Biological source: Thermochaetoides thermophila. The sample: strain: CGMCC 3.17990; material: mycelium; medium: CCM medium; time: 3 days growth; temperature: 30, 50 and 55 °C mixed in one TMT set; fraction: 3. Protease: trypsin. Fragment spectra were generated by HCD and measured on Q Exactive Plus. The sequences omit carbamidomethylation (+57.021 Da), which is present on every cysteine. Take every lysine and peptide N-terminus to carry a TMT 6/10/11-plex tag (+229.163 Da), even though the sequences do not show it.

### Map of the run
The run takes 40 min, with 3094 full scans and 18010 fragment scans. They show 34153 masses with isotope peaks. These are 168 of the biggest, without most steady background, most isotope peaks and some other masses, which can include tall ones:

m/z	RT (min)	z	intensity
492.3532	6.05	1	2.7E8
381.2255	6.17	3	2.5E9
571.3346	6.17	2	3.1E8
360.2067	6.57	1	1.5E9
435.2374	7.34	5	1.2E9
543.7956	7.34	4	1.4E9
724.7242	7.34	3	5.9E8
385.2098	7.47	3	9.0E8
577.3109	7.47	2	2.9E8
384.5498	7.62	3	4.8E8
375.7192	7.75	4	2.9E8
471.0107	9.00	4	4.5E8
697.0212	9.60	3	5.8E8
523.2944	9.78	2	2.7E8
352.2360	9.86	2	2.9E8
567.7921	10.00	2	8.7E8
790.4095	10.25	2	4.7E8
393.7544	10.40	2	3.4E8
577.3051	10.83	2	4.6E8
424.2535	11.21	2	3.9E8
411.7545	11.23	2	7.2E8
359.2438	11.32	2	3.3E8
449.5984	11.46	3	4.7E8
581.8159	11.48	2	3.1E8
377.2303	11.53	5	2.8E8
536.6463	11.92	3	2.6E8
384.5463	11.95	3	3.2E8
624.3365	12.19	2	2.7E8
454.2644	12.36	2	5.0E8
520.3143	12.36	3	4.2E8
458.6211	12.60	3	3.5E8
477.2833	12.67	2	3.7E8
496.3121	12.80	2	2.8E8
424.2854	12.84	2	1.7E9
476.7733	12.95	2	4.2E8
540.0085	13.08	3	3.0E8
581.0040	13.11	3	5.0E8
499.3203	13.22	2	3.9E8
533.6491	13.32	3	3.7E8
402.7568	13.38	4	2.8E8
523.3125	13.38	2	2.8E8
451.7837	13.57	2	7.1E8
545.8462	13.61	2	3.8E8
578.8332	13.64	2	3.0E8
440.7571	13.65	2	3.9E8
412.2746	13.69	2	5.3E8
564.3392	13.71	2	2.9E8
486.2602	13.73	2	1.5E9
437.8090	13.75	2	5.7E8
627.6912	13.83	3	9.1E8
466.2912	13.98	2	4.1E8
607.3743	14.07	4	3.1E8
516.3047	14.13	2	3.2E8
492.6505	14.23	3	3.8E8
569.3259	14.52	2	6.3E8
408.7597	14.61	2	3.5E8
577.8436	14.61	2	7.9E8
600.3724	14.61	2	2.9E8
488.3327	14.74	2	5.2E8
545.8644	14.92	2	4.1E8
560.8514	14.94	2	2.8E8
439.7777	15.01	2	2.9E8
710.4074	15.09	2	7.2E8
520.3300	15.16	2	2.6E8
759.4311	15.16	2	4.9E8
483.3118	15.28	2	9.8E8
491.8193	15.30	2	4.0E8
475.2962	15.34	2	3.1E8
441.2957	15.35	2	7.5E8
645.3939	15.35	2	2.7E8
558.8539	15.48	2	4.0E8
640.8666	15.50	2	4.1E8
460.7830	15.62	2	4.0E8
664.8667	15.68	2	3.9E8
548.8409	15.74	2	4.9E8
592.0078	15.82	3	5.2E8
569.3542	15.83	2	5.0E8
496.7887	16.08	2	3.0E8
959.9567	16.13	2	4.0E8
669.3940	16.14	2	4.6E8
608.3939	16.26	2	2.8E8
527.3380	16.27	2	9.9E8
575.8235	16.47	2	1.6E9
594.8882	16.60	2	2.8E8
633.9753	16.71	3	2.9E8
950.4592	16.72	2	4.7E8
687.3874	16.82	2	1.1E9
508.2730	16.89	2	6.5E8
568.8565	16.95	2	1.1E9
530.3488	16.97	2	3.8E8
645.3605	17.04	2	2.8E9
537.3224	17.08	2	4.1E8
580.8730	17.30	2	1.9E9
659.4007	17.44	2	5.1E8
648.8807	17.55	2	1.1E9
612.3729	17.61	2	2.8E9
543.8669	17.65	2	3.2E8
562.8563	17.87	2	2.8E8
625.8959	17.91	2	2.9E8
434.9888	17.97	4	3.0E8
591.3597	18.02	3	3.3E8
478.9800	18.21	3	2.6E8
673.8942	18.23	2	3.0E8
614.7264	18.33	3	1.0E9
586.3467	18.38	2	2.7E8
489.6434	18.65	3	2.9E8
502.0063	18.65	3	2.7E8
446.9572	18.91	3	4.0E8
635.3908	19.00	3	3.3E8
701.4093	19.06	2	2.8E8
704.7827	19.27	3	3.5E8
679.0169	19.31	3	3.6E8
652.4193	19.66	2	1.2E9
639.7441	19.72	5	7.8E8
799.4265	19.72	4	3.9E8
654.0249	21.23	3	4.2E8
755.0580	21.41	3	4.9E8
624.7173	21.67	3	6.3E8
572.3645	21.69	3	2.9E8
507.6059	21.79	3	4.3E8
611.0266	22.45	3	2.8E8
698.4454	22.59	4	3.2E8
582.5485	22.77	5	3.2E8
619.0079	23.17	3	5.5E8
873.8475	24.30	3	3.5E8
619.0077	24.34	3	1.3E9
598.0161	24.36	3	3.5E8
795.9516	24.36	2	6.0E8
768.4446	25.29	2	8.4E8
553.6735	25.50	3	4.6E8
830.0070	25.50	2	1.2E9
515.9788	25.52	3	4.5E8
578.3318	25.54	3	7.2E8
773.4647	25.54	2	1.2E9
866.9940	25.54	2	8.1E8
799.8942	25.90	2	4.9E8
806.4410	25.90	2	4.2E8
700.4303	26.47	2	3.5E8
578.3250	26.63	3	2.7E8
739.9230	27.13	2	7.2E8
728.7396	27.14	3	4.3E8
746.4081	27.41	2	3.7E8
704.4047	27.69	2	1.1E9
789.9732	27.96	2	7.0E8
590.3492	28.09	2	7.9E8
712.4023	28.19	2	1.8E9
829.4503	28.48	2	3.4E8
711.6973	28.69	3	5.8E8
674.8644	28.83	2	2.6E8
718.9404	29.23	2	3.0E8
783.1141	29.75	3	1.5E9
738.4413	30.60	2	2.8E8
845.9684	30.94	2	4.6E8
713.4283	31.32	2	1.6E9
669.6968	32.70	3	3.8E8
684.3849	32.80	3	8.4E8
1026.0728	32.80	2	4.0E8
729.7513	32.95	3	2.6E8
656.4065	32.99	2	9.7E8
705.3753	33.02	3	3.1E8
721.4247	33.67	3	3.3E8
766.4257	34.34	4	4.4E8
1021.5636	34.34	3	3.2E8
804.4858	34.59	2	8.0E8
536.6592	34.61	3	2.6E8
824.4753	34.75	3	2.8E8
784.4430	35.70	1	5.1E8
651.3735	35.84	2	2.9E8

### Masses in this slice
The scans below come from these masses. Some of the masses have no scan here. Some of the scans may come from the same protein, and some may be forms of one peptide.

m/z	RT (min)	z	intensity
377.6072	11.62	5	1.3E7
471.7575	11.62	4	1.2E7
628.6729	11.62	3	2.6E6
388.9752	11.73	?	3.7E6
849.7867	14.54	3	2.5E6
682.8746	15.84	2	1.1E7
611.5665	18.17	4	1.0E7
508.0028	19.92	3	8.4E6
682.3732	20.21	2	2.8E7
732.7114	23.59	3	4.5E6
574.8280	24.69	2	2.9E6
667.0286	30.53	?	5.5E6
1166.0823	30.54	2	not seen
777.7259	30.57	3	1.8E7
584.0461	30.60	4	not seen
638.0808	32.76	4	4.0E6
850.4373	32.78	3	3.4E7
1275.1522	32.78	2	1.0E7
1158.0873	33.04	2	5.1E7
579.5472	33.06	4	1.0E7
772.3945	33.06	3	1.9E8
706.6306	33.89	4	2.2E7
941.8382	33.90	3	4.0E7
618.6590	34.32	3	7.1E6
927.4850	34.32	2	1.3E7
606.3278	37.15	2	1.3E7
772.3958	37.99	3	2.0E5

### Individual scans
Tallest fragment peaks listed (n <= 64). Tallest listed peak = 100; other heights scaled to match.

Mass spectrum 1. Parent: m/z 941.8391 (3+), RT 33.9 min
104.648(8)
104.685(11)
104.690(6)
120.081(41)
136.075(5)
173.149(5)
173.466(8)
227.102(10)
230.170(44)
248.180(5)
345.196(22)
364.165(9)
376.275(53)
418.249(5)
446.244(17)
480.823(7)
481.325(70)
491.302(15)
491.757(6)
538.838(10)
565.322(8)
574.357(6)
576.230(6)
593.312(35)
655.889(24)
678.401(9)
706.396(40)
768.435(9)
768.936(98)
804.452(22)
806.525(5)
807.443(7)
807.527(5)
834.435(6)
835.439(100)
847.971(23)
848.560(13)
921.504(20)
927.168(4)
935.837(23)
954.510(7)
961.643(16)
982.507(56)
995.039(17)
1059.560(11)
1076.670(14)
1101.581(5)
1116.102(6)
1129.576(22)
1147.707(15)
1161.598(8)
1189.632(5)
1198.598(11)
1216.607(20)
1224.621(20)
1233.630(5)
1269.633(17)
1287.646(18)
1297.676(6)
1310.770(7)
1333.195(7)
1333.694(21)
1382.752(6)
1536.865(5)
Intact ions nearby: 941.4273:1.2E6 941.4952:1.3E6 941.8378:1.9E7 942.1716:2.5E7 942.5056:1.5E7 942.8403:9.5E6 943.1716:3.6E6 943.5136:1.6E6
Identified fragments: [(376.275, "y(1)+"), (491.302, "y(2)+"), (848.560, "y(3)+"), (961.643, "y(4)+"), (481.325, "y(4)++"), (1076.670, "y(5)+"), (538.838, "y(5)++"), (1147.707, "y(6)+"), (574.357, "y(6)++"), (1310.770, "y(7)+"), (655.889, "y(7)++"), (1536.865, "y(9)+"), (768.936, "y(9)++"), (804.452, "y(10)++"), (847.971, "y(11)++"), (921.504, "y(12)++"), (995.039, "y(13)++"), (1059.560, "y(14)++"), (1116.102, "y(15)++"), (1189.632, "y(16)++"), (345.196, "b(1)+"), (446.244, "b(2)+"), (593.312, "b(3)+"), (706.396, "b(4)+"), (835.439, "b(5)+"), (982.507, "b(6)+"), (1129.576, "b(7)+"), (1216.607, "b(8)+"), (1287.646, "b(9)+"), (1224.621, "b(17)++"), (1198.598, "b(8)-H2O+"), (1269.633, "b(9)-H2O+"), (418.249, "a(2)+"), (565.322, "a(3)+"), (678.401, "a(4)+"), (807.443, "a(5)+"), (954.510, "a(6)+"), (1101.581, "a(7)+"), (935.837, "parent-H2O+++"), (227.102, "int(PE)"), (576.230, "int(PEYAD)"), (120.081, "F immonium"), (136.075, "Y immonium"), (230.170, "cleaved tag")]
Leading candidate: DTFLEFFSAPEYADLKDK (almost certain)
From: Peptidase M1 leukotriene A4 hydrolase/aminopeptidase C-terminal domain-containing protein (CTHT_0062520, G0SE57, Chaetomium thermophilum)

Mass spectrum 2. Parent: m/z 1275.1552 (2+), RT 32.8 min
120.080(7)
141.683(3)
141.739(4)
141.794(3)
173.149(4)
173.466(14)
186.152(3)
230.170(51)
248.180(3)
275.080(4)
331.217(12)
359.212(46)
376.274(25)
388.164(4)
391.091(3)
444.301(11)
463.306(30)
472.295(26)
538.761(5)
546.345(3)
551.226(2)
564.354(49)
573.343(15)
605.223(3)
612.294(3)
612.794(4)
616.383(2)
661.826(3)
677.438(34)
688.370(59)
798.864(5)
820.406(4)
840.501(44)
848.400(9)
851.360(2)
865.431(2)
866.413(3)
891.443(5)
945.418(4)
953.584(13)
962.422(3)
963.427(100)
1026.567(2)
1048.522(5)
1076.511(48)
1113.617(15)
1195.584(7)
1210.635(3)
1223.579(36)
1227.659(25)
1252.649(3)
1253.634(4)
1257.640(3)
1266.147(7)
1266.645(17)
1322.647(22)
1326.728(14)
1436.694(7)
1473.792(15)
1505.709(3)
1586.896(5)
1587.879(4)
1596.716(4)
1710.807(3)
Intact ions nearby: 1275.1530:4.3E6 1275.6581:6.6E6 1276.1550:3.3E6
Identified fragments: [(376.274, "y(1)+"), (463.306, "y(2)+"), (564.354, "y(3)+"), (677.438, "y(4)+"), (840.501, "y(5)+"), (953.584, "y(6)+"), (1113.617, "y(7)+"), (1227.659, "y(8)+"), (1326.728, "y(9)+"), (1473.792, "y(10)+"), (359.212, "b(1)+"), (472.295, "b(2)+"), (573.343, "b(3)+"), (688.370, "b(4)+"), (848.400, "b(5)+"), (963.427, "b(6)+"), (1076.511, "b(7)+"), (1223.579, "b(8)+"), (1322.647, "b(9)+"), (1436.694, "b(10)+"), (1596.716, "b(11)+"), (546.345, "y(3)-H2O+"), (1210.635, "y(8)-NH3+"), (945.418, "b(6)-H2O+"), (331.217, "a(1)+"), (444.301, "a(2)+"), (820.406, "a(5)+"), (1048.522, "a(7)+"), (1195.584, "a(8)+"), (1266.147, "parent-H2O++"), (1266.645, "parent-NH3++"), (275.080, "int(NC)"), (388.164, "int(NCI)"), (391.091, "int(DCD)"), (551.226, "int(NCIY)"), (120.080, "F immonium"), (230.170, "cleaved tag")]
Leading candidate: EITDCDIFVNCIYLTSK (almost certain)
From: Saccharopine dehydrogenase [NAD(+), L-lysine-forming] (CTHT_0060440, G0SF14, Chaetomium thermophilum)

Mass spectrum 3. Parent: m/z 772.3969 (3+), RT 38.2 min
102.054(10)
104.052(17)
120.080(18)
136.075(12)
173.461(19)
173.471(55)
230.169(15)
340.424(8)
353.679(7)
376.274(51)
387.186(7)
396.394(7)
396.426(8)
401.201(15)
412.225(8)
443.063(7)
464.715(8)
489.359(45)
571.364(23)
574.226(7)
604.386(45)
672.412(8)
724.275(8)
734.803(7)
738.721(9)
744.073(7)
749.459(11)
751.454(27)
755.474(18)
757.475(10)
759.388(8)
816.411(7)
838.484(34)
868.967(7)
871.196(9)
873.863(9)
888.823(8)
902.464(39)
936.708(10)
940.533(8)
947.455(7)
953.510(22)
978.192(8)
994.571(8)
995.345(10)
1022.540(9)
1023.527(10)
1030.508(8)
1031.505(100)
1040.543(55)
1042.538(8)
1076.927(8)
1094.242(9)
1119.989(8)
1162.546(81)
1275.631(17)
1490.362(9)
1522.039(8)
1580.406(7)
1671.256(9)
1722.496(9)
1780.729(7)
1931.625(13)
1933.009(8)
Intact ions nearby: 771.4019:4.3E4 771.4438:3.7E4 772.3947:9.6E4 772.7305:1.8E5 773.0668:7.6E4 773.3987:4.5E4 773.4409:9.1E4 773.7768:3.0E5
Identified fragments: [(376.274, "y(1)+"), (489.359, "y(2)+"), (604.386, "y(3)+"), (751.454, "y(4)+"), (838.484, "y(5)+"), (953.510, "y(6)+"), (1040.543, "y(7)+"), (571.364, "b(3)+"), (672.412, "b(4)+"), (902.464, "b(6)+"), (1031.505, "b(7)+"), (1162.546, "b(8)+"), (1275.631, "b(9)+"), (1022.540, "y(7)-H2O+"), (102.054, "E immonium"), (104.052, "M immonium"), (120.080, "F immonium"), (230.169, "cleaved tag")]
Leading candidate: DIITDDEMISDSFDLK (almost certain)
From: Translationally-controlled tumor protein homolog (CTHT_0070020, G0SHH3, Chaetomium thermophilum)

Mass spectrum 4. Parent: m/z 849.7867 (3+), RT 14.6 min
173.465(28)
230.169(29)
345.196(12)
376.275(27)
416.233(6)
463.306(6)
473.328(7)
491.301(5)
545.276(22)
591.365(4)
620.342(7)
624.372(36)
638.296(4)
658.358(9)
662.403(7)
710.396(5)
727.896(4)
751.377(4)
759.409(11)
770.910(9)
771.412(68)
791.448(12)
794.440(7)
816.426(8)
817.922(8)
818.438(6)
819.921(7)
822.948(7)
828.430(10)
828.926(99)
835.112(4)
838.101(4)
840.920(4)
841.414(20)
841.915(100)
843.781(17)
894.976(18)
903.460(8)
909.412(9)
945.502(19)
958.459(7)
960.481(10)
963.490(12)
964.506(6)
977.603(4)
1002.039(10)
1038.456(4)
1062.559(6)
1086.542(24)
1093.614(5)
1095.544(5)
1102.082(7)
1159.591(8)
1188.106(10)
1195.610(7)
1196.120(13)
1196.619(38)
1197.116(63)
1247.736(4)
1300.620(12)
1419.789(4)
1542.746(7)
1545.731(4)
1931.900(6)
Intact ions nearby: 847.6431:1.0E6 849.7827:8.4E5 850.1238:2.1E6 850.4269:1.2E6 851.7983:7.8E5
Identified fragments: [(376.275, "y(1)+"), (491.301, "y(2)+"), (620.342, "y(3)+"), (977.603, "y(4)+"), (1247.736, "y(7)+"), (624.372, "y(7)++"), (1419.789, "y(9)+"), (710.396, "y(9)++"), (794.440, "y(11)++"), (822.948, "y(12)++"), (894.976, "y(14)++"), (945.502, "y(15)++"), (1002.039, "y(16)++"), (1102.082, "y(18)++"), (345.196, "b(1)+"), (416.233, "b(2)+"), (545.276, "b(3)+"), (658.358, "b(4)+"), (759.409, "b(5)+"), (816.426, "b(6)+"), (903.460, "b(7)+"), (960.481, "b(8)+"), (1300.620, "b(12)+"), (964.506, "b(16)++"), (1086.542, "b(18)++"), (843.781, "parent-H2O+++"), (230.169, "cleaved tag")]
Leading candidate: DAELTGSGPAGDAAQKEDK (almost certain)
From: Uncharacterized protein (CTHT_0030730, G0S452, Chaetomium thermophilum)

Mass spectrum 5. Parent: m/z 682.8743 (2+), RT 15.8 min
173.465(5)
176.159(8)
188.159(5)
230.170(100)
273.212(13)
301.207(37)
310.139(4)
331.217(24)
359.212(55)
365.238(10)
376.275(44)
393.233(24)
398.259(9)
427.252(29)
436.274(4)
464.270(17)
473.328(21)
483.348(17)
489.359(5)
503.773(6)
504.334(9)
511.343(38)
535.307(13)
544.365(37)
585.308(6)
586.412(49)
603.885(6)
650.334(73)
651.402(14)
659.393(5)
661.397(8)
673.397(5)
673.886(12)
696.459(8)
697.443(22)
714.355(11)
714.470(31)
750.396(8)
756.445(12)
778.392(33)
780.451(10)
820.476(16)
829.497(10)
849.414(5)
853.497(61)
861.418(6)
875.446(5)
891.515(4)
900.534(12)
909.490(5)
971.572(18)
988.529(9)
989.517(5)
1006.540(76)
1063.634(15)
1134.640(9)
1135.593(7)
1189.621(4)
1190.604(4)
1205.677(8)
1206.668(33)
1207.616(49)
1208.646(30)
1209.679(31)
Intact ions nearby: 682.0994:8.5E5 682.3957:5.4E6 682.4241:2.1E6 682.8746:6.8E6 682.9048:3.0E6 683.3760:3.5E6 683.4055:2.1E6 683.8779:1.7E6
Identified fragments: [(376.275, "y(1)+"), (504.334, "y(2)+"), (651.402, "y(3)+"), (780.451, "y(4)+"), (909.490, "y(5)+"), (1006.540, "y(6)+"), (503.773, "y(6)++"), (359.212, "b(1)+"), (585.308, "b(3)+"), (714.355, "b(4)+"), (861.418, "b(5)+"), (988.529, "y(6)-H2O+"), (989.517, "y(6)-NH3+"), (331.217, "a(1)+"), (230.170, "cleaved tag")]
Leading candidate: EPEEFQK (almost certain)
From: Major facilitator superfamily (MFS) profile domain-containing protein (CTHT_0042430, G0SAI7, Chaetomium thermophilum)
Looks chimeric with: YAADQPLK, 2+, precursor 682.40. Ions: b(2)+ 464.270, y(2)+ 489.359, b(3)+ 535.307, y(3)+ 586.412, b(4)+ 650.334, y(4)+ 714.470, b(5)+ 778.392, y(5)+ 829.497, b(6)+ 875.446, y(6)+ 900.534, y(7)+ 971.572

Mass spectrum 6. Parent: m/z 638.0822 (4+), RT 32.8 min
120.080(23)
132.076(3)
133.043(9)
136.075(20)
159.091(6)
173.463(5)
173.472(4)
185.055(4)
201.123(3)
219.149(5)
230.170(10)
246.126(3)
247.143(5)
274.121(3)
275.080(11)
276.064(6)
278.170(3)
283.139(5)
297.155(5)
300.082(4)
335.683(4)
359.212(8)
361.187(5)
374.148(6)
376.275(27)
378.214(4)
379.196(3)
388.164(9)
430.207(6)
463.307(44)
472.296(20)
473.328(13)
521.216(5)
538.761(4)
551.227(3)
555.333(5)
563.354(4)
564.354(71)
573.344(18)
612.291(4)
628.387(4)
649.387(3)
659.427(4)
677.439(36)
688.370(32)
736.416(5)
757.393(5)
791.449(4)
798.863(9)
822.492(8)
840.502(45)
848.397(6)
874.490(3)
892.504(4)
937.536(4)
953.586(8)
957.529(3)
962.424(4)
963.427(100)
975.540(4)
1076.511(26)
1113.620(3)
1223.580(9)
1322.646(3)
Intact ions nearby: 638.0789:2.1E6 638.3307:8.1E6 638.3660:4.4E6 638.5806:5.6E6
The same neutral mass as scan 2, in a different charge state and at about the same time. Shared peaks include scan 2's b(9)+, y(1)+, y(2)+, y(3)+, y(4)+, y(5)+, y(6)+ and y(7)+.
Identified fragments: [(376.275, "y(1)+"), (463.307, "y(2)+"), (564.354, "y(3)+"), (677.439, "y(4)+"), (840.502, "y(5)+"), (953.586, "y(6)+"), (1113.620, "y(7)+"), (359.212, "b(1)+"), (472.296, "b(2)+"), (573.344, "b(3)+"), (688.370, "b(4)+"), (848.397, "b(5)+"), (963.427, "b(6)+"), (1076.511, "b(7)+"), (1223.580, "b(8)+"), (1322.646, "b(9)+"), (659.427, "y(4)-H2O+"), (822.492, "y(5)-H2O+"), (555.333, "b(3)-H2O+"), (219.149, "int(FV-CO)"), (246.126, "int(CI-CO)"), (247.143, "int(FV)"), (274.121, "int(CI)"), (275.080, "int(NC)"), (276.064, "int(DC)"), (361.187, "int(FVN)"), (374.148, "int(VNC)"), (388.164, "int(NCI)"), (521.216, "int(FVNC)"), (551.227, "int(NCIY)"), (120.080, "F immonium"), (133.043, "C(cam) immonium"), (136.075, "Y immonium"), (230.170, "cleaved tag")]
Leading candidate: EITDCDIFVNCIYLTSK (almost certain)
From: Saccharopine dehydrogenase [NAD(+), L-lysine-forming] (CTHT_0060440, G0SF14, Chaetomium thermophilum)

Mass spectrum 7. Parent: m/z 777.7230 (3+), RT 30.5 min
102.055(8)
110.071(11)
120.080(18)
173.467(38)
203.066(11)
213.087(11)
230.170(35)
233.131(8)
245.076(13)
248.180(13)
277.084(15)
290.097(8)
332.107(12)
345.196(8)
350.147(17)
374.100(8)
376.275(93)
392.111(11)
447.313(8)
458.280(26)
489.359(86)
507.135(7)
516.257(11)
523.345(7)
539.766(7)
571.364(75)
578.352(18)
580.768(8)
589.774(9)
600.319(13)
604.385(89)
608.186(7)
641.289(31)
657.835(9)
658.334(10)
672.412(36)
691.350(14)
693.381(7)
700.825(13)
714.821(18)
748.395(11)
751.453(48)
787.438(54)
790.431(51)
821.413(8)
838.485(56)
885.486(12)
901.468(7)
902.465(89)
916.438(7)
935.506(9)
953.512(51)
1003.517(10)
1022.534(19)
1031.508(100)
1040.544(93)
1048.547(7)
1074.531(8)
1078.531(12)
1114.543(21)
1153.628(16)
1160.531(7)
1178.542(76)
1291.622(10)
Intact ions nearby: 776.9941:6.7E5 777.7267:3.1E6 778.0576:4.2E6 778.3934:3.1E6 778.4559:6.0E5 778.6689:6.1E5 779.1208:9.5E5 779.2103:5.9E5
Relative to scan 3, the neutral mass is about 15.98 Da heavier. Recurring here: that scan's b(7)+, y(1)+, y(2)+, y(3)+, y(4)+, y(5)+, y(6)+ and y(7)+. Shifted by that mass: scan 3's b(8)+ to 1178.542, b(9)+ to 1291.622.
Identified fragments: [(376.275, "y(1)+"), (489.359, "y(2)+"), (604.385, "y(3)+"), (751.453, "y(4)+"), (838.485, "y(5)+"), (953.512, "y(6)+"), (1040.544, "y(7)+"), (1153.628, "y(8)+"), (345.196, "b(1)+"), (458.280, "b(2)+"), (571.364, "b(3)+"), (672.412, "b(4)+"), (787.438, "b(5)+"), (902.465, "b(6)+"), (1031.508, "b(7)+"), (1178.542, "b(8)+"), (1291.622, "b(9)+"), (935.506, "y(6)-H2O+"), (1022.534, "y(7)-H2O+"), (1114.543, "b(8)-CH4SO+"), (1160.531, "b(8)-H2O+"), (1003.517, "a(7)+"), (203.066, "int(SD)"), (245.076, "int(DE)"), (277.084, "int(EM[Oxidation])"), (290.097, "int(SDS)"), (332.107, "int(TDD)"), (374.100, "int(DEM[Oxidation]-H2O)"), (392.111, "int(DEM[Oxidation])"), (507.135, "int(DDEM[Oxidation])"), (102.055, "E immonium"), (120.080, "F immonium"), (230.170, "cleaved tag")]
Leading candidate: DIITDDEM[Oxidation]ISDSFDLK (almost certain)
From: Translationally-controlled tumor protein homolog (CTHT_0070020, G0SHH3, Chaetomium thermophilum)

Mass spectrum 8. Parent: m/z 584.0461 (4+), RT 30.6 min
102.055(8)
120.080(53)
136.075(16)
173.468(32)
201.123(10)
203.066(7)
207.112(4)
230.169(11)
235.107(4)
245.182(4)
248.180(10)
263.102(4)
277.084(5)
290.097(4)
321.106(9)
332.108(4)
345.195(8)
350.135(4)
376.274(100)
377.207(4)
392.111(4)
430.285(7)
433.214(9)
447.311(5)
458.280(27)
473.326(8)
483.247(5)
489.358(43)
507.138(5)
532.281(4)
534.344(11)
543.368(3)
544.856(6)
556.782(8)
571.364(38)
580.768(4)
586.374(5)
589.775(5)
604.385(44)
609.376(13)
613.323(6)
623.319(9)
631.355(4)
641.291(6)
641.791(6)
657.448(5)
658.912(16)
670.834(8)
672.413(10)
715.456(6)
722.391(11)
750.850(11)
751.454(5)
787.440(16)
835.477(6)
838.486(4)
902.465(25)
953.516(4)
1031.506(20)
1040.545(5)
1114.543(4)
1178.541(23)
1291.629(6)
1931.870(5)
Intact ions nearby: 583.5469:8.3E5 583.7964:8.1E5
Identified fragments: [(376.274, "y(1)+"), (489.358, "y(2)+"), (245.182, "y(2)++"), (604.385, "y(3)+"), (751.454, "y(4)+"), (838.486, "y(5)+"), (953.516, "y(6)+"), (1040.545, "y(7)+"), (345.195, "b(1)+"), (458.280, "b(2)+"), (571.364, "b(3)+"), (672.413, "b(4)+"), (787.440, "b(5)+"), (902.465, "b(6)+"), (1031.506, "b(7)+"), (1178.541, "b(8)+"), (1291.629, "b(9)+"), (586.374, "y(3)-H2O+"), (1114.543, "b(8)-CH4SO+"), (430.285, "a(2)+"), (543.368, "a(3)+"), (201.123, "int(IS)"), (203.066, "int(SD)"), (207.112, "int(SF-CO)"), (235.107, "int(SF)"), (263.102, "int(FD)"), (277.084, "int(EM[Oxidation])"), (290.097, "int(SDS)"), (332.108, "int(TDD)"), (350.135, "int(DSF)"), (392.111, "int(DEM[Oxidation])"), (507.138, "int(DDEM[Oxidation])"), (102.055, "E immonium"), (120.080, "F immonium"), (230.169, "cleaved tag")]
Leading candidate: DIITDDEM[Oxidation]ISDSFDLK via the M+2 peak (almost certain)
From: Translationally-controlled tumor protein homolog (CTHT_0070020, G0SHH3, Chaetomium thermophilum)

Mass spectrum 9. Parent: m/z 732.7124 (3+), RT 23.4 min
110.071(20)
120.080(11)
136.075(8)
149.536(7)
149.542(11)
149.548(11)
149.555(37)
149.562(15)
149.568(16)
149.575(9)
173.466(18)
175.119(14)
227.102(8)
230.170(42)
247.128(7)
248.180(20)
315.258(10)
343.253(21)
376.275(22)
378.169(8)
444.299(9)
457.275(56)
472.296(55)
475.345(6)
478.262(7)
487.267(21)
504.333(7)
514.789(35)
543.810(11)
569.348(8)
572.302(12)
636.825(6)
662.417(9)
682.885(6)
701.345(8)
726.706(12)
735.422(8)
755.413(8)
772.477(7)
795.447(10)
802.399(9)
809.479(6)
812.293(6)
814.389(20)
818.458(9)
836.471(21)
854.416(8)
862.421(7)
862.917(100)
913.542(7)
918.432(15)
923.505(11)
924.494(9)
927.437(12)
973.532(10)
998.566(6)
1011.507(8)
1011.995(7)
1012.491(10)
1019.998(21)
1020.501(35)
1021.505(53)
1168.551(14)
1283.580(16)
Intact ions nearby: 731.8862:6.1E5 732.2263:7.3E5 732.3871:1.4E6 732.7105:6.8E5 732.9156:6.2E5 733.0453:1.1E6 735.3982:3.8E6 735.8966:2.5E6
Identified fragments: [(175.119, "y(1)+"), (913.542, "y(5)+"), (457.275, "y(5)++"), (514.789, "y(6)++"), (572.302, "y(7)++"), (636.825, "y(8)++"), (701.345, "y(9)++"), (814.389, "y(11)++"), (862.917, "y(12)++"), (927.437, "y(13)++"), (343.253, "b(1)+"), (472.296, "b(2)+"), (569.348, "b(3)+"), (795.447, "b(5)+"), (924.494, "b(6)+"), (1168.551, "b(8)+"), (1283.580, "b(9)+"), (1011.507, "b(13)++"), (662.417, "y(3)-NH3+"), (809.479, "y(4)-NH3+"), (918.432, "y(13)-H2O++"), (315.258, "a(1)+"), (444.299, "a(2)+"), (726.706, "parent-H2O+++"), (227.102, "int(EP)"), (120.080, "F immonium"), (230.170, "cleaved tag")]
Leading candidate: LEPPEEEDDSFFKR (almost certain)
From: LEM-like domain-containing protein (CTHT_0059670, G0SET8, Chaetomium thermophilum)

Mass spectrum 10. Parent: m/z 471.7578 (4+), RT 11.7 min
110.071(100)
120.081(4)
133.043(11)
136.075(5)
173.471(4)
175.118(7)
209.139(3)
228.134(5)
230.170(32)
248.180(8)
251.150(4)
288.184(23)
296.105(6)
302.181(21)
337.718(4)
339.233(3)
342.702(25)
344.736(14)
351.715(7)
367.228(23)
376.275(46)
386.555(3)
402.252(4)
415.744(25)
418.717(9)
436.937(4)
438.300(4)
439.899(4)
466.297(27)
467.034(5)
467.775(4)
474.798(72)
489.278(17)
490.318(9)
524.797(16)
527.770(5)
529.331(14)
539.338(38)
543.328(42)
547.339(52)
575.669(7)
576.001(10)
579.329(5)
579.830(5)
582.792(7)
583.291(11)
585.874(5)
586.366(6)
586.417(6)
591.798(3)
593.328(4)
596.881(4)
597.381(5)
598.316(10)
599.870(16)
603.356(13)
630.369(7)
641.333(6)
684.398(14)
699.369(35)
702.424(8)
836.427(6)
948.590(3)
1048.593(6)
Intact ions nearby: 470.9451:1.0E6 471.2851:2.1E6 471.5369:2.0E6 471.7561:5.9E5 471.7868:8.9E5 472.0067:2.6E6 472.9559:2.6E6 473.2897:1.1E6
Identified fragments: [(376.275, "y(1)+"), (539.338, "y(2)+"), (699.369, "y(3)+"), (836.427, "y(4)+"), (418.717, "y(4)++"), (527.770, "y(6)++"), (591.798, "y(7)++"), (641.333, "y(8)++"), (367.228, "b(1)+"), (466.297, "b(2)+"), (603.356, "b(3)+"), (302.181, "b(3)++"), (702.424, "b(4)+"), (351.715, "b(4)++"), (415.744, "b(5)++"), (489.278, "b(6)++"), (1048.593, "b(7)+"), (524.797, "b(7)++"), (593.328, "b(8)++"), (583.291, "y(7)-NH3++"), (339.233, "a(1)+"), (438.300, "a(2)+"), (228.134, "int(VQ)"), (110.071, "H immonium"), (120.081, "F immonium"), (133.043, "C(cam) immonium"), (136.075, "Y immonium"), (230.170, "cleaved tag")]
Leading candidate: HVHVQFAHCYK (almost certain)
From: Saccharopine dehydrogenase [NAD(+), L-lysine-forming] (CTHT_0060440, G0SF14, Chaetomium thermophilum)

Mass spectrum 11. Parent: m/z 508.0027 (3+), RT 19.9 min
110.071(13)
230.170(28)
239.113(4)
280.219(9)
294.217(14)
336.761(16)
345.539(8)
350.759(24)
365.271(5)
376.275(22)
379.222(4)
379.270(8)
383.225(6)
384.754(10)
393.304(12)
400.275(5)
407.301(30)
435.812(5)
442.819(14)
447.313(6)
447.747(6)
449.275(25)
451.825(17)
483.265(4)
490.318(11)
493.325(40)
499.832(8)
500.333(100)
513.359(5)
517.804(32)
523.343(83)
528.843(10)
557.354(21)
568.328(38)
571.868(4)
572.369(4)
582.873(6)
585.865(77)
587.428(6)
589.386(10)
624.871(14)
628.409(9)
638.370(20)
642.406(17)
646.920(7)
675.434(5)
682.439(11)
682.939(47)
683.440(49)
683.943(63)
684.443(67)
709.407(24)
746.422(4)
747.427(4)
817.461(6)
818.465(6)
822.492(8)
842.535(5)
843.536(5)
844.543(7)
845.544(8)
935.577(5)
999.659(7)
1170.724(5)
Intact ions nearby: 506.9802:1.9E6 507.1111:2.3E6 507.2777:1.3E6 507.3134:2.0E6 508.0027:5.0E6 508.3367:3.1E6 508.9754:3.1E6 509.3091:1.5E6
Identified fragments: [(376.275, "y(1)+"), (523.343, "y(2)+"), (638.370, "y(3)+"), (709.407, "y(4)+"), (822.492, "y(5)+"), (935.577, "y(6)+"), (587.428, "b(1)+"), (294.217, "b(1)++"), (350.759, "b(2)++"), (407.301, "b(3)++"), (442.819, "b(4)++"), (999.659, "b(5)+"), (500.333, "b(5)++"), (230.170, "cleaved tag")]
Leading candidate: KIIAN[Deamidated]FK (almost certain)
From: Translationally-controlled tumor protein homolog (CTHT_0070020, G0SHH3, Chaetomium thermophilum)

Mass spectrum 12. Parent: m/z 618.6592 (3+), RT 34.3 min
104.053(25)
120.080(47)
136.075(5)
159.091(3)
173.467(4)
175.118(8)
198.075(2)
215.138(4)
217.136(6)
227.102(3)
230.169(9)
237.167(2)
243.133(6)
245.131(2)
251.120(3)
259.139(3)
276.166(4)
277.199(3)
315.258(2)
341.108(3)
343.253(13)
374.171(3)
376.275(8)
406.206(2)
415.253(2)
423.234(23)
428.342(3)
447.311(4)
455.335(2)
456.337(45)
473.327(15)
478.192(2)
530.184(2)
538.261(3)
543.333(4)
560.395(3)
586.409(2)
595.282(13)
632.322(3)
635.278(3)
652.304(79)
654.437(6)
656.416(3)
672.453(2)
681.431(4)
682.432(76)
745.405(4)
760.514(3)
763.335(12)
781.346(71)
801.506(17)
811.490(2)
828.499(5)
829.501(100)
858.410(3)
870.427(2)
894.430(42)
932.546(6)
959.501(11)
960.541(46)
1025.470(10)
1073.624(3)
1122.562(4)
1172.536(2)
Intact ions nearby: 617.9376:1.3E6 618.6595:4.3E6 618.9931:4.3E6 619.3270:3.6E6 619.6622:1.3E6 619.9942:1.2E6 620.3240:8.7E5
Identified fragments: [(175.118, "y(1)+"), (276.166, "y(2)+"), (423.234, "y(3)+"), (538.261, "y(4)+"), (595.282, "y(5)+"), (652.304, "y(6)+"), (781.346, "y(7)+"), (894.430, "y(8)+"), (1025.470, "y(9)+"), (1172.536, "y(10)+"), (343.253, "b(1)+"), (456.337, "b(2)+"), (682.432, "b(4)+"), (829.501, "b(5)+"), (960.541, "b(6)+"), (1073.624, "b(7)+"), (259.139, "y(2)-NH3+"), (406.206, "y(3)-NH3+"), (635.278, "y(6)-NH3+"), (763.335, "y(7)-H2O+"), (811.490, "b(5)-H2O+"), (315.258, "a(1)+"), (428.342, "a(2)+"), (654.437, "a(4)+"), (801.506, "a(5)+"), (932.546, "a(6)+"), (215.138, "int(LQ[Deamidated]-CO)"), (217.136, "int(ML-CO)"), (227.102, "int(PE)"), (243.133, "int(LQ[Deamidated])"), (245.131, "int(ML)"), (374.171, "int(PEF)"), (104.053, "M immonium"), (120.080, "F immonium"), (230.169, "cleaved tag")]
Leading candidate: IIPEFMLQ[Deamidated]GGDFTR (almost certain)
From: Peptidyl-prolyl cis-trans isomerase (CTHT_0055370, G0SBZ8, Chaetomium thermophilum)

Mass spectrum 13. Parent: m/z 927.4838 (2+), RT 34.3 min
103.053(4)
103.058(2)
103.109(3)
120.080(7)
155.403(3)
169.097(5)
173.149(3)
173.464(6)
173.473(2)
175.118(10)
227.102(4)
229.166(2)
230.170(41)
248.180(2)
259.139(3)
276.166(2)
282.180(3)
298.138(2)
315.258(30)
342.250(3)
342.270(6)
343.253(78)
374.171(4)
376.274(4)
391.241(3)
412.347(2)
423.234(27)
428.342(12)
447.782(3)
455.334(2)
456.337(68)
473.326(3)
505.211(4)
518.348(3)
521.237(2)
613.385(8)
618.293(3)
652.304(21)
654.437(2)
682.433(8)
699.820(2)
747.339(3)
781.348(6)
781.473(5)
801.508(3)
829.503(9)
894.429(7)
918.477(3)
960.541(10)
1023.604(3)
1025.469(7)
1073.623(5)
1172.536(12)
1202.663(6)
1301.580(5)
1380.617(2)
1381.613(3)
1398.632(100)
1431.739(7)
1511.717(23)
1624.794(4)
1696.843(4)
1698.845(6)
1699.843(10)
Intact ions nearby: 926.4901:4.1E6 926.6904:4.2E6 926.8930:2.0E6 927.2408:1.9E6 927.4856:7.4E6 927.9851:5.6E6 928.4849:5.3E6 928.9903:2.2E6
Same neutral mass as scan 12, at another charge and at about the same time. Shared peaks include scan 12's y(1)+, y(2)+, y(3)+, y(6)+, y(7)+, y(8)+, y(9)+ and y(10)+.
Identified fragments: [(175.118, "y(1)+"), (276.166, "y(2)+"), (423.234, "y(3)+"), (652.304, "y(6)+"), (781.348, "y(7)+"), (894.429, "y(8)+"), (1025.469, "y(9)+"), (1172.536, "y(10)+"), (1301.580, "y(11)+"), (1398.632, "y(12)+"), (699.820, "y(12)++"), (1511.717, "y(13)+"), (343.253, "b(1)+"), (456.337, "b(2)+"), (682.433, "b(4)+"), (829.503, "b(5)+"), (960.541, "b(6)+"), (1073.623, "b(7)+"), (1202.663, "b(8)+"), (1431.739, "b(11)+"), (259.139, "y(2)-NH3+"), (521.237, "y(4)-NH3+"), (1380.617, "y(12)-H2O+"), (1381.613, "y(12)-NH3+"), (315.258, "a(1)+"), (428.342, "a(2)+"), (654.437, "a(4)+"), (801.508, "a(5)+"), (918.477, "parent-H2O++"), (227.102, "int(PE)"), (374.171, "int(PEF)"), (505.211, "int(PEFM)"), (618.293, "int(PEFML)"), (747.339, "int(PEFMLQ[Deamidated])"), (120.080, "F immonium"), (230.170, "cleaved tag")]
Leading candidate: IIPEFMLQ[Deamidated]GGDFTR (almost certain)
From: Peptidyl-prolyl cis-trans isomerase (CTHT_0055370, G0SBZ8, Chaetomium thermophilum)

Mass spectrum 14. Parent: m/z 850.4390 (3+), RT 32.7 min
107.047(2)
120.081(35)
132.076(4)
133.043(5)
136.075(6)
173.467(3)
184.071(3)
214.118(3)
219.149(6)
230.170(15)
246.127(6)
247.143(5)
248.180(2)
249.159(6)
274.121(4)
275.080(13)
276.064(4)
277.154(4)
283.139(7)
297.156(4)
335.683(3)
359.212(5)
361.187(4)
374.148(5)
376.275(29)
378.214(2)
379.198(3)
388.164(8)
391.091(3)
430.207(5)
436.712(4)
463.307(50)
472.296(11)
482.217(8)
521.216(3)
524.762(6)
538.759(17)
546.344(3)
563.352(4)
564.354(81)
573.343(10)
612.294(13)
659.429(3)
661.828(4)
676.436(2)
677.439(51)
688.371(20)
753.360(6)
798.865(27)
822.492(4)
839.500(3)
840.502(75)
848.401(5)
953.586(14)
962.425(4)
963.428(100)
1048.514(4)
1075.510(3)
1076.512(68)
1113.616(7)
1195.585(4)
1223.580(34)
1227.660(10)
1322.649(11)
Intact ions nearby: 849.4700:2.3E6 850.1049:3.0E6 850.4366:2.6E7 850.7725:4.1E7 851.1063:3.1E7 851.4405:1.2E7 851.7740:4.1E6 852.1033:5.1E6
The same neutral mass as scan 2, at another charge and at about the same time. Shared peaks include that scan's y(1)+, y(2)+, y(3)+, y(4)+, y(5)+, y(6)+, y(7)+ and y(8)+.
Identified fragments: [(376.275, "y(1)+"), (463.307, "y(2)+"), (564.354, "y(3)+"), (677.439, "y(4)+"), (840.502, "y(5)+"), (953.586, "y(6)+"), (1113.616, "y(7)+"), (1227.660, "y(8)+"), (359.212, "b(1)+"), (472.296, "b(2)+"), (573.343, "b(3)+"), (688.371, "b(4)+"), (848.401, "b(5)+"), (963.428, "b(6)+"), (1076.512, "b(7)+"), (1223.580, "b(8)+"), (1322.649, "b(9)+"), (546.344, "y(3)-H2O+"), (659.429, "y(4)-H2O+"), (822.492, "y(5)-H2O+"), (1048.514, "a(7)+"), (1195.585, "a(8)+"), (214.118, "int(VN)"), (219.149, "int(FV-CO)"), (246.127, "int(CI-CO)"), (247.143, "int(FV)"), (249.159, "int(IY-CO)"), (274.121, "int(CI)"), (275.080, "int(NC)"), (276.064, "int(DC)"), (277.154, "int(IY)"), (361.187, "int(FVN)"), (374.148, "int(VNC)"), (388.164, "int(NCI)"), (391.091, "int(DCD)"), (521.216, "int(FVNC)"), (120.081, "F immonium"), (133.043, "C(cam) immonium"), (136.075, "Y immonium"), (230.170, "cleaved tag")]
Leading candidate: EITDCDIFVNCIYLTSK (almost certain)
From: Saccharopine dehydrogenase [NAD(+), L-lysine-forming] (CTHT_0060440, G0SF14, Chaetomium thermophilum)

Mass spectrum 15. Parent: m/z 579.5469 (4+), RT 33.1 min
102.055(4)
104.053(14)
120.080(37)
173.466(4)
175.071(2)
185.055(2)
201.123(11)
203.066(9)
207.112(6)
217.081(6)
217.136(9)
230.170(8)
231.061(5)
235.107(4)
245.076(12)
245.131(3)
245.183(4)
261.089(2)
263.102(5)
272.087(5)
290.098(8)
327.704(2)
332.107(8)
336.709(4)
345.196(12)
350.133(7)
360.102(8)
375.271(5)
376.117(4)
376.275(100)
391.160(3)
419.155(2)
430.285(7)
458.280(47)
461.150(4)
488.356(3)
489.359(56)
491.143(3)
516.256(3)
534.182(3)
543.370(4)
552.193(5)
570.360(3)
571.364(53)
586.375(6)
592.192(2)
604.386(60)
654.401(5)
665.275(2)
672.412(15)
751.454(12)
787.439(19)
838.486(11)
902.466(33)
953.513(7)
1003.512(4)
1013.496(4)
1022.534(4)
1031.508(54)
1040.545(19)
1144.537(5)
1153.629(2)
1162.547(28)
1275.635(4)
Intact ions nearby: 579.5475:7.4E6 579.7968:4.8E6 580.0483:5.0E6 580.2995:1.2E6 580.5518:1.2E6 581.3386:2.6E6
Same neutral mass as scan 3, at another charge, but 5 min earlier. Shared peaks include that scan's b(9)+, y(1)+, y(2)+, y(3)+, y(4)+, y(5)+, y(6)+ and y(7)+.
Identified fragments: [(376.275, "y(1)+"), (489.359, "y(2)+"), (245.183, "y(2)++"), (604.386, "y(3)+"), (751.454, "y(4)+"), (838.486, "y(5)+"), (953.513, "y(6)+"), (1040.545, "y(7)+"), (1153.629, "y(8)+"), (345.196, "b(1)+"), (458.280, "b(2)+"), (571.364, "b(3)+"), (672.412, "b(4)+"), (787.439, "b(5)+"), (902.466, "b(6)+"), (1031.508, "b(7)+"), (1162.547, "b(8)+"), (1275.635, "b(9)+"), (586.375, "y(3)-H2O+"), (1022.534, "y(7)-H2O+"), (654.401, "b(4)-H2O+"), (1013.496, "b(7)-H2O+"), (1144.537, "b(8)-H2O+"), (430.285, "a(2)+"), (543.370, "a(3)+"), (1003.512, "a(7)+"), (175.071, "int(SD-CO)"), (185.055, "int(SD-H2O)"), (201.123, "int(IS)"), (203.066, "int(SD)"), (207.112, "int(SF-CO)"), (217.081, "int(TD)"), (217.136, "int(MI-CO)"), (231.061, "int(DD)"), (235.107, "int(SF)"), (245.076, "int(DE)"), (245.131, "int(MI)"), (261.089, "int(EM)"), (263.102, "int(FD)"), (272.087, "int(SDS-H2O)"), (290.098, "int(SDS)"), (332.107, "int(TDD)"), (350.133, "int(DSF)"), (360.102, "int(DDE)"), (376.117, "int(DEM)"), (461.150, "int(TDDE)"), (491.143, "int(DDEM)"), (102.055, "E immonium"), (104.053, "M immonium"), (120.080, "F immonium"), (230.170, "cleaved tag")]
Leading candidate: DIITDDEMISDSFDLK (almost certain)
From: Translationally-controlled tumor protein homolog (CTHT_0070020, G0SHH3, Chaetomium thermophilum)

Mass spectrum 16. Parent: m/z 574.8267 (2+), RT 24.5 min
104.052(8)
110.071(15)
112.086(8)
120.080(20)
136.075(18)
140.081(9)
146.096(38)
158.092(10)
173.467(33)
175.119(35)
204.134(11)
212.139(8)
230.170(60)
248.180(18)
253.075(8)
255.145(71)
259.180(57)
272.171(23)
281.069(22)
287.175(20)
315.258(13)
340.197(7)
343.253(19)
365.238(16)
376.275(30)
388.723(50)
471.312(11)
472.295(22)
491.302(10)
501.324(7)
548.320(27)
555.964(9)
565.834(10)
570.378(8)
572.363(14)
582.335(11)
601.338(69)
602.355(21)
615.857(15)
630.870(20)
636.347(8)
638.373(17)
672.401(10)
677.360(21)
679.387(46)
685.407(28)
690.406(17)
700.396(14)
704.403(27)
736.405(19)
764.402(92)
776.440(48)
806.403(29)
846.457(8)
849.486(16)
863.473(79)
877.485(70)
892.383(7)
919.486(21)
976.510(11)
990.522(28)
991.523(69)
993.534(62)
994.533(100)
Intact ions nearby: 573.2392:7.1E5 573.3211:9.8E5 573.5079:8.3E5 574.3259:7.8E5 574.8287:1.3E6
Identified fragments: [(175.119, "y(1)+"), (272.171, "y(2)+"), (548.320, "y(4)+"), (677.360, "y(5)+"), (806.403, "y(6)+"), (343.253, "b(1)+"), (472.295, "b(2)+"), (601.338, "b(3)+"), (764.402, "b(4)+"), (877.485, "b(5)+"), (158.092, "y(1)-NH3+"), (255.145, "y(2)-NH3+"), (315.258, "a(1)+"), (736.405, "a(4)+"), (849.486, "a(5)+"), (112.086, "R-NH3 immonium"), (136.075, "Y immonium"), (230.170, "cleaved tag")]
Leading candidate: LEEYLPR (almost certain)
From: Quinone oxidoreductase-like protein (CTHT_0051430, G0SDD8, Chaetomium thermophilum)

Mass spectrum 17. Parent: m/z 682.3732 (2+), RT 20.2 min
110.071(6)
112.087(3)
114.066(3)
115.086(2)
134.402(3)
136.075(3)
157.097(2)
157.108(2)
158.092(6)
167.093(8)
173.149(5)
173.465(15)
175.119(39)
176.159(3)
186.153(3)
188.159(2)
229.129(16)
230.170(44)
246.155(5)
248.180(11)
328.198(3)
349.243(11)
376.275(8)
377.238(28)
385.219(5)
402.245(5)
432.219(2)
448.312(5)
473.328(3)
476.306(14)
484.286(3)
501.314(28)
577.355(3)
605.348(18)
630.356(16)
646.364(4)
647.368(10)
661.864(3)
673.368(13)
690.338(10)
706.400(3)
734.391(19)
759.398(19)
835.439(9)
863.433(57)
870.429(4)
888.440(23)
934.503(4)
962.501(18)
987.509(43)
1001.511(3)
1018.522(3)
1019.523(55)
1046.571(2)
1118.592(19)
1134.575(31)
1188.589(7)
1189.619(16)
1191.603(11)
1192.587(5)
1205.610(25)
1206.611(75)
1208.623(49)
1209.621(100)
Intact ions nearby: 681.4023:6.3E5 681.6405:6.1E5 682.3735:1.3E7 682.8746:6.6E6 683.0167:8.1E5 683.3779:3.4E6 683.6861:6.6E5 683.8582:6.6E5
Identified fragments: [(175.119, "y(1)+"), (246.155, "y(2)+"), (402.245, "y(4)+"), (501.314, "y(5)+"), (630.356, "y(6)+"), (759.398, "y(7)+"), (888.440, "y(8)+"), (987.509, "y(9)+"), (377.238, "b(1)+"), (476.306, "b(2)+"), (605.348, "b(3)+"), (734.391, "b(4)+"), (863.433, "b(5)+"), (962.501, "b(6)+"), (1019.523, "b(7)+"), (1118.592, "b(8)+"), (1189.619, "b(9)+"), (157.108, "y(1)-H2O+"), (158.092, "y(1)-NH3+"), (229.129, "y(2)-NH3+"), (328.198, "y(3)-NH3+"), (385.219, "y(4)-NH3+"), (484.286, "y(5)-NH3+"), (870.429, "y(8)-H2O+"), (1001.511, "b(7)-H2O+"), (349.243, "a(1)+"), (448.312, "a(2)+"), (577.355, "a(3)+"), (706.400, "a(4)+"), (835.439, "a(5)+"), (934.503, "a(6)+"), (673.368, "parent-H2O++"), (157.097, "int(VG)"), (112.087, "R-NH3 immonium"), (230.170, "cleaved tag")]
Leading candidate: FVEEEVGVAR (almost certain)
From: Quinone oxidoreductase-like protein (CTHT_0051430, G0SDD8, Chaetomium thermophilum)

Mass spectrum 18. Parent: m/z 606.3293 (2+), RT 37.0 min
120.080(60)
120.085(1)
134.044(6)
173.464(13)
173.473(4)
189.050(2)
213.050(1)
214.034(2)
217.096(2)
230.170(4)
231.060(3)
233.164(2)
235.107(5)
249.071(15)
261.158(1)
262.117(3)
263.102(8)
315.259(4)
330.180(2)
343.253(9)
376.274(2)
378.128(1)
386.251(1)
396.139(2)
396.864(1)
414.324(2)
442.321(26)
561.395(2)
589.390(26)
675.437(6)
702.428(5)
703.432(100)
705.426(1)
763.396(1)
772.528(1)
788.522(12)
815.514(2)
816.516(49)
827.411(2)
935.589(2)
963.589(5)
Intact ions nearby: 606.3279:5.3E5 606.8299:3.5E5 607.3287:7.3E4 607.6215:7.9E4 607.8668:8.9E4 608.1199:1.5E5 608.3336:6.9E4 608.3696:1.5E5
Identified fragments: [(134.044, "y(1)+"), (249.071, "y(2)+"), (396.139, "y(3)+"), (343.253, "b(1)+"), (442.321, "b(2)+"), (589.390, "b(3)+"), (703.432, "b(4)+"), (816.516, "b(5)+"), (963.589, "b(6)+"), (231.060, "y(2)-H2O+"), (378.128, "y(3)-H2O+"), (315.259, "a(1)+"), (414.324, "a(2)+"), (561.395, "a(3)+"), (675.437, "a(4)+"), (788.522, "a(5)+"), (935.589, "a(6)+"), (233.164, "int(LF-CO)"), (235.107, "int(FD-CO)"), (261.158, "int(LF)"), (262.117, "int(FN)"), (263.102, "int(FD)"), (120.080, "F immonium"), (230.170, "cleaved tag")]
Leading candidate: IVFNLFDD (almost certain)
From: Peptidyl-prolyl cis-trans isomerase (CTHT_0055370, G0SBZ8, Chaetomium thermophilum)

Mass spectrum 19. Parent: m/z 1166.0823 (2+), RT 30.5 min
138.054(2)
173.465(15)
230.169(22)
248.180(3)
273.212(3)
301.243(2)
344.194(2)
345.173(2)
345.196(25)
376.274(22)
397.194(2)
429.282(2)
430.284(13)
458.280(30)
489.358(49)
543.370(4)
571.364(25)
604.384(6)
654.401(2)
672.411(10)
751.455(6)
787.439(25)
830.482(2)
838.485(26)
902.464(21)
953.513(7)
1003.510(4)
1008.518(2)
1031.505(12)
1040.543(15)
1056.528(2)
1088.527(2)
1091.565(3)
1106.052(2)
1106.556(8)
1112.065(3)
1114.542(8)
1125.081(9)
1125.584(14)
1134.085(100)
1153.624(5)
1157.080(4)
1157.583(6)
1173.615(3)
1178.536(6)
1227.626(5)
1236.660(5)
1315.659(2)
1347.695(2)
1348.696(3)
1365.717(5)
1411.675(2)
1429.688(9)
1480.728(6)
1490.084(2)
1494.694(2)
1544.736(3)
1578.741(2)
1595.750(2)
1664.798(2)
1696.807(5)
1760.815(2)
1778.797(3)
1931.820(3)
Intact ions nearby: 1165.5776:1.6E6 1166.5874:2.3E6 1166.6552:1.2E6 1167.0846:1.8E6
Same neutral mass as scan 7, in a different charge state and at about the same time. Shared peaks include that scan's y(1)+, y(2)+, y(3)+, y(4)+, y(5)+, y(6)+, y(7)+ and y(8)+.
Identified fragments: [(376.274, "y(1)+"), (489.358, "y(2)+"), (604.384, "y(3)+"), (751.455, "y(4)+"), (838.485, "y(5)+"), (953.513, "y(6)+"), (1040.543, "y(7)+"), (1153.624, "y(8)+"), (1544.736, "y(11)+"), (1760.815, "y(13)+"), (345.196, "b(1)+"), (458.280, "b(2)+"), (571.364, "b(3)+"), (672.411, "b(4)+"), (787.439, "b(5)+"), (902.464, "b(6)+"), (1031.505, "b(7)+"), (1178.536, "b(8)+"), (1236.660, "y(9)-CH4SO+"), (1480.728, "y(11)-CH4SO+"), (1595.750, "y(12)-CH4SO+"), (1696.807, "y(13)-CH4SO+"), (654.401, "b(4)-H2O+"), (1114.542, "b(8)-CH4SO+"), (1227.626, "b(9)-CH4SO+"), (1429.688, "b(11)-CH4SO+"), (430.284, "a(2)+"), (543.370, "a(3)+"), (1003.510, "a(7)+"), (1134.085, "parent-CH4SO++"), (1157.080, "parent-H2O++"), (230.169, "cleaved tag"), (1157.583, "parent-H2O++ isotope")]
Leading candidate: DIITDDEM[Oxidation]ISDSFDLK (almost certain)
From: Translationally-controlled tumor protein homolog (CTHT_0070020, G0SHH3, Chaetomium thermophilum)

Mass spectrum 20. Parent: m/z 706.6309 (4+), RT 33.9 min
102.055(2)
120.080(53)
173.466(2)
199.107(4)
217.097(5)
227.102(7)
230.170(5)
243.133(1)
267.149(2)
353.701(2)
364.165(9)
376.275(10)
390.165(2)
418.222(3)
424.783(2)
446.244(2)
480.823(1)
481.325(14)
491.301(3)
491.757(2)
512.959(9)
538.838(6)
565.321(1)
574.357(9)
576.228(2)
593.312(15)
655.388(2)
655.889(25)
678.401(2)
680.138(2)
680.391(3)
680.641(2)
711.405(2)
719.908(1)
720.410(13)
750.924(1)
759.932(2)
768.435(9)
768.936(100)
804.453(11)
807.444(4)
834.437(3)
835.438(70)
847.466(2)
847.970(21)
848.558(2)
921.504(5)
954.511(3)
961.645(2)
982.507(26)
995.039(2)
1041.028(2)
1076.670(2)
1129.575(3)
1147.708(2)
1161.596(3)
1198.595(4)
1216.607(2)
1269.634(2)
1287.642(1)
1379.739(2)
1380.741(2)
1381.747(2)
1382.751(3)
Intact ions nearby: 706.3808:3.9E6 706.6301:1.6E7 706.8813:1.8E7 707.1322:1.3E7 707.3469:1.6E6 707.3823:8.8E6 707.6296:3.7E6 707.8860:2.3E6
Same neutral mass as scan 1, in a different charge state and at about the same time. The peaks in common include scan 1's y(6)+, y(6)++, y(7)++, y(9)++, y(10)++, y(11)++, y(12)++ and y(13)++.
Identified fragments: [(376.275, "y(1)+"), (491.301, "y(2)+"), (848.558, "y(3)+"), (424.783, "y(3)++"), (961.645, "y(4)+"), (481.325, "y(4)++"), (1076.670, "y(5)+"), (538.838, "y(5)++"), (1147.708, "y(6)+"), (574.357, "y(6)++"), (655.889, "y(7)++"), (720.410, "y(8)++"), (768.936, "y(9)++"), (512.959, "y(9)+++"), (804.453, "y(10)++"), (847.970, "y(11)++"), (921.504, "y(12)++"), (995.039, "y(13)++"), (446.244, "b(2)+"), (593.312, "b(3)+"), (835.438, "b(5)+"), (982.507, "b(6)+"), (1129.575, "b(7)+"), (1216.607, "b(8)+"), (1287.642, "b(9)+"), (711.405, "y(8)-H2O++"), (759.932, "y(9)-H2O++"), (1198.595, "b(8)-H2O+"), (1269.634, "b(9)-H2O+"), (565.321, "a(3)+"), (807.444, "a(5)+"), (954.511, "a(6)+"), (199.107, "int(PE-CO)"), (227.102, "int(PE)"), (243.133, "int(LE)"), (390.165, "int(PEY)"), (576.228, "int(PEYAD)"), (102.055, "E immonium"), (120.080, "F immonium"), (230.170, "cleaved tag")]
Leading candidate: DTFLEFFSAPEYADLKDK (almost certain)
From: Peptidase M1 leukotriene A4 hydrolase/aminopeptidase C-terminal domain-containing protein (CTHT_0062520, G0SE57, Chaetomium thermophilum)

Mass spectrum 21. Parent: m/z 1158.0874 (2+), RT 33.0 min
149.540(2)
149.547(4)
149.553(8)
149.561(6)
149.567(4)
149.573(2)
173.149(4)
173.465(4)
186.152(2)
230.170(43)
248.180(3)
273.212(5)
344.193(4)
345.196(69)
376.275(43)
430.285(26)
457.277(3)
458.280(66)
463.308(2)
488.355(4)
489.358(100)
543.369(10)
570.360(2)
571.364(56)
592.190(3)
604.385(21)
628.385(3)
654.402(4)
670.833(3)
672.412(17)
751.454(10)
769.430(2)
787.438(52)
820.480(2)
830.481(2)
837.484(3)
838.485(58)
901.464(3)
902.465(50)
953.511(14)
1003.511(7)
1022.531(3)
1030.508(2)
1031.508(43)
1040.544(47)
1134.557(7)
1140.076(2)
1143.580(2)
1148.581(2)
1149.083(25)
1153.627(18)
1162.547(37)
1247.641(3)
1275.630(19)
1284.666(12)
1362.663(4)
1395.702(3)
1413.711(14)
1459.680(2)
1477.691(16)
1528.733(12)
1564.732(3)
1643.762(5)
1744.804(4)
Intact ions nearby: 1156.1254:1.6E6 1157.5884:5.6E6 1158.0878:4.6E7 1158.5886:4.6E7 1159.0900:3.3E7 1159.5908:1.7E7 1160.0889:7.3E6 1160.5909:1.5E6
The same neutral mass as scan 15, at another charge and at about the same time. The peaks in common include that scan's y(1)+, y(2)+, y(3)+, y(4)+, y(5)+, y(6)+, y(7)+ and y(8)+.
Identified fragments: [(376.275, "y(1)+"), (489.358, "y(2)+"), (604.385, "y(3)+"), (751.454, "y(4)+"), (838.485, "y(5)+"), (953.511, "y(6)+"), (1040.544, "y(7)+"), (1153.627, "y(8)+"), (1284.666, "y(9)+"), (1413.711, "y(10)+"), (1528.733, "y(11)+"), (1643.762, "y(12)+"), (1744.804, "y(13)+"), (345.196, "b(1)+"), (458.280, "b(2)+"), (571.364, "b(3)+"), (672.412, "b(4)+"), (787.438, "b(5)+"), (902.465, "b(6)+"), (1031.508, "b(7)+"), (1162.547, "b(8)+"), (1275.630, "b(9)+"), (1362.663, "b(10)+"), (1477.691, "b(11)+"), (1564.732, "b(12)+"), (820.480, "y(5)-H2O+"), (1022.531, "y(7)-H2O+"), (1395.702, "y(10)-H2O+"), (654.402, "b(4)-H2O+"), (769.430, "b(5)-H2O+"), (1459.680, "b(11)-H2O+"), (430.285, "a(2)+"), (543.369, "a(3)+"), (1003.511, "a(7)+"), (1134.557, "a(8)+"), (1247.641, "a(9)+"), (1149.083, "parent-H2O++"), (230.170, "cleaved tag")]
Leading candidate: DIITDDEMISDSFDLK (almost certain)
From: Translationally-controlled tumor protein homolog (CTHT_0070020, G0SHH3, Chaetomium thermophilum)

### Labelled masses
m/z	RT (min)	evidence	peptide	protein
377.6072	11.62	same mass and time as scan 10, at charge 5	HVHVQFAHCYK	Saccharopine dehydrogenase [NAD(+), L-lysine-forming] (G0SF14)
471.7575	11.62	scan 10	HVHVQFAHCYK	Saccharopine dehydrogenase [NAD(+), L-lysine-forming] (G0SF14)
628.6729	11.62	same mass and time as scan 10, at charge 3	HVHVQFAHCYK	Saccharopine dehydrogenase [NAD(+), L-lysine-forming] (G0SF14)
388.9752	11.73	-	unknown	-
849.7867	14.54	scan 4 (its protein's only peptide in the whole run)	DAELTGSGPAGDAAQKEDK	Uncharacterized protein (G0S452) (rests on one peptide)
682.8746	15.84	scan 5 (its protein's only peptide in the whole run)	EPEEFQK	Major facilitator superfamily (MFS) profile domain-containing protein (G0SAI7) (rests on one peptide)
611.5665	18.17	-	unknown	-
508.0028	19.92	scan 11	KIIAN[Deamidated]FK	Translationally-controlled tumor protein homolog (G0SHH3)
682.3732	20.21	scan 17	FVEEEVGVAR	Quinone oxidoreductase-like protein (G0SDD8)
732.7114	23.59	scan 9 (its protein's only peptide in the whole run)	LEPPEEEDDSFFKR	LEM-like domain-containing protein (G0SET8) (rests on one peptide)
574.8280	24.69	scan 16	LEEYLPR	Quinone oxidoreductase-like protein (G0SDD8)
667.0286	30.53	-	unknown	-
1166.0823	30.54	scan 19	DIITDDEM[Oxidation]ISDSFDLK	Translationally-controlled tumor protein homolog (G0SHH3)
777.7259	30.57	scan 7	DIITDDEM[Oxidation]ISDSFDLK	Translationally-controlled tumor protein homolog (G0SHH3)
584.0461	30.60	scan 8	DIITDDEM[Oxidation]ISDSFDLK via the M+2 peak	Translationally-controlled tumor protein homolog (G0SHH3)
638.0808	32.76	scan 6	EITDCDIFVNCIYLTSK	Saccharopine dehydrogenase [NAD(+), L-lysine-forming] (G0SF14)
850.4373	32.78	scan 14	EITDCDIFVNCIYLTSK	Saccharopine dehydrogenase [NAD(+), L-lysine-forming] (G0SF14)
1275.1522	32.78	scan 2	EITDCDIFVNCIYLTSK	Saccharopine dehydrogenase [NAD(+), L-lysine-forming] (G0SF14)
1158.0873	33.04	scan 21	DIITDDEMISDSFDLK	Translationally-controlled tumor protein homolog (G0SHH3)
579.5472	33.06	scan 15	DIITDDEMISDSFDLK	Translationally-controlled tumor protein homolog (G0SHH3)
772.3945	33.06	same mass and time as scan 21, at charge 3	DIITDDEMISDSFDLK	Translationally-controlled tumor protein homolog (G0SHH3)
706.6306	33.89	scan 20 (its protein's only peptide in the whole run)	DTFLEFFSAPEYADLKDK	Peptidase M1 leukotriene A4 hydrolase/aminopeptidase C-terminal domain-containing protein (G0SE57) (rests on one peptide)
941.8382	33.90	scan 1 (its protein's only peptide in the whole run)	DTFLEFFSAPEYADLKDK	Peptidase M1 leukotriene A4 hydrolase/aminopeptidase C-terminal domain-containing protein (G0SE57) (rests on one peptide)
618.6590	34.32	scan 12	IIPEFMLQ[Deamidated]GGDFTR	Peptidyl-prolyl cis-trans isomerase (G0SBZ8)
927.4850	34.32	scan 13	IIPEFMLQ[Deamidated]GGDFTR	Peptidyl-prolyl cis-trans isomerase (G0SBZ8)
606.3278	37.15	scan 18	IVFNLFDD	Peptidyl-prolyl cis-trans isomerase (G0SBZ8)
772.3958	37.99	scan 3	DIITDDEMISDSFDLK	Translationally-controlled tumor protein homolog (G0SHH3)

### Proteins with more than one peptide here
- Scans 2, 6, 10 and 14: 2 peptides of Saccharopine dehydrogenase [NAD(+), L-lysine-forming] (CTHT_0060440, G0SF14, Chaetomium thermophilum). These scans cover residues 88-98 and 256-272 of its 392 residues.
- Scans 3, 7, 8, 11, 15, 19 and 21: 2 peptides of Translationally-controlled tumor protein homolog (CTHT_0070020, G0SHH3, Chaetomium thermophilum). These scans cover residues 6-21 and 122-128 of its 170 residues.
- Scans 12, 13 and 18: 2 peptides of Peptidyl-prolyl cis-trans isomerase (CTHT_0055370, G0SBZ8, Chaetomium thermophilum). These scans cover residues 81-88 and 117-130 of its 230 residues.
- Scans 16 and 17: 2 peptides of Quinone oxidoreductase-like protein (CTHT_0051430, G0SDD8, Chaetomium thermophilum). These scans cover residues 296-305 and 399-405 of its 446 residues.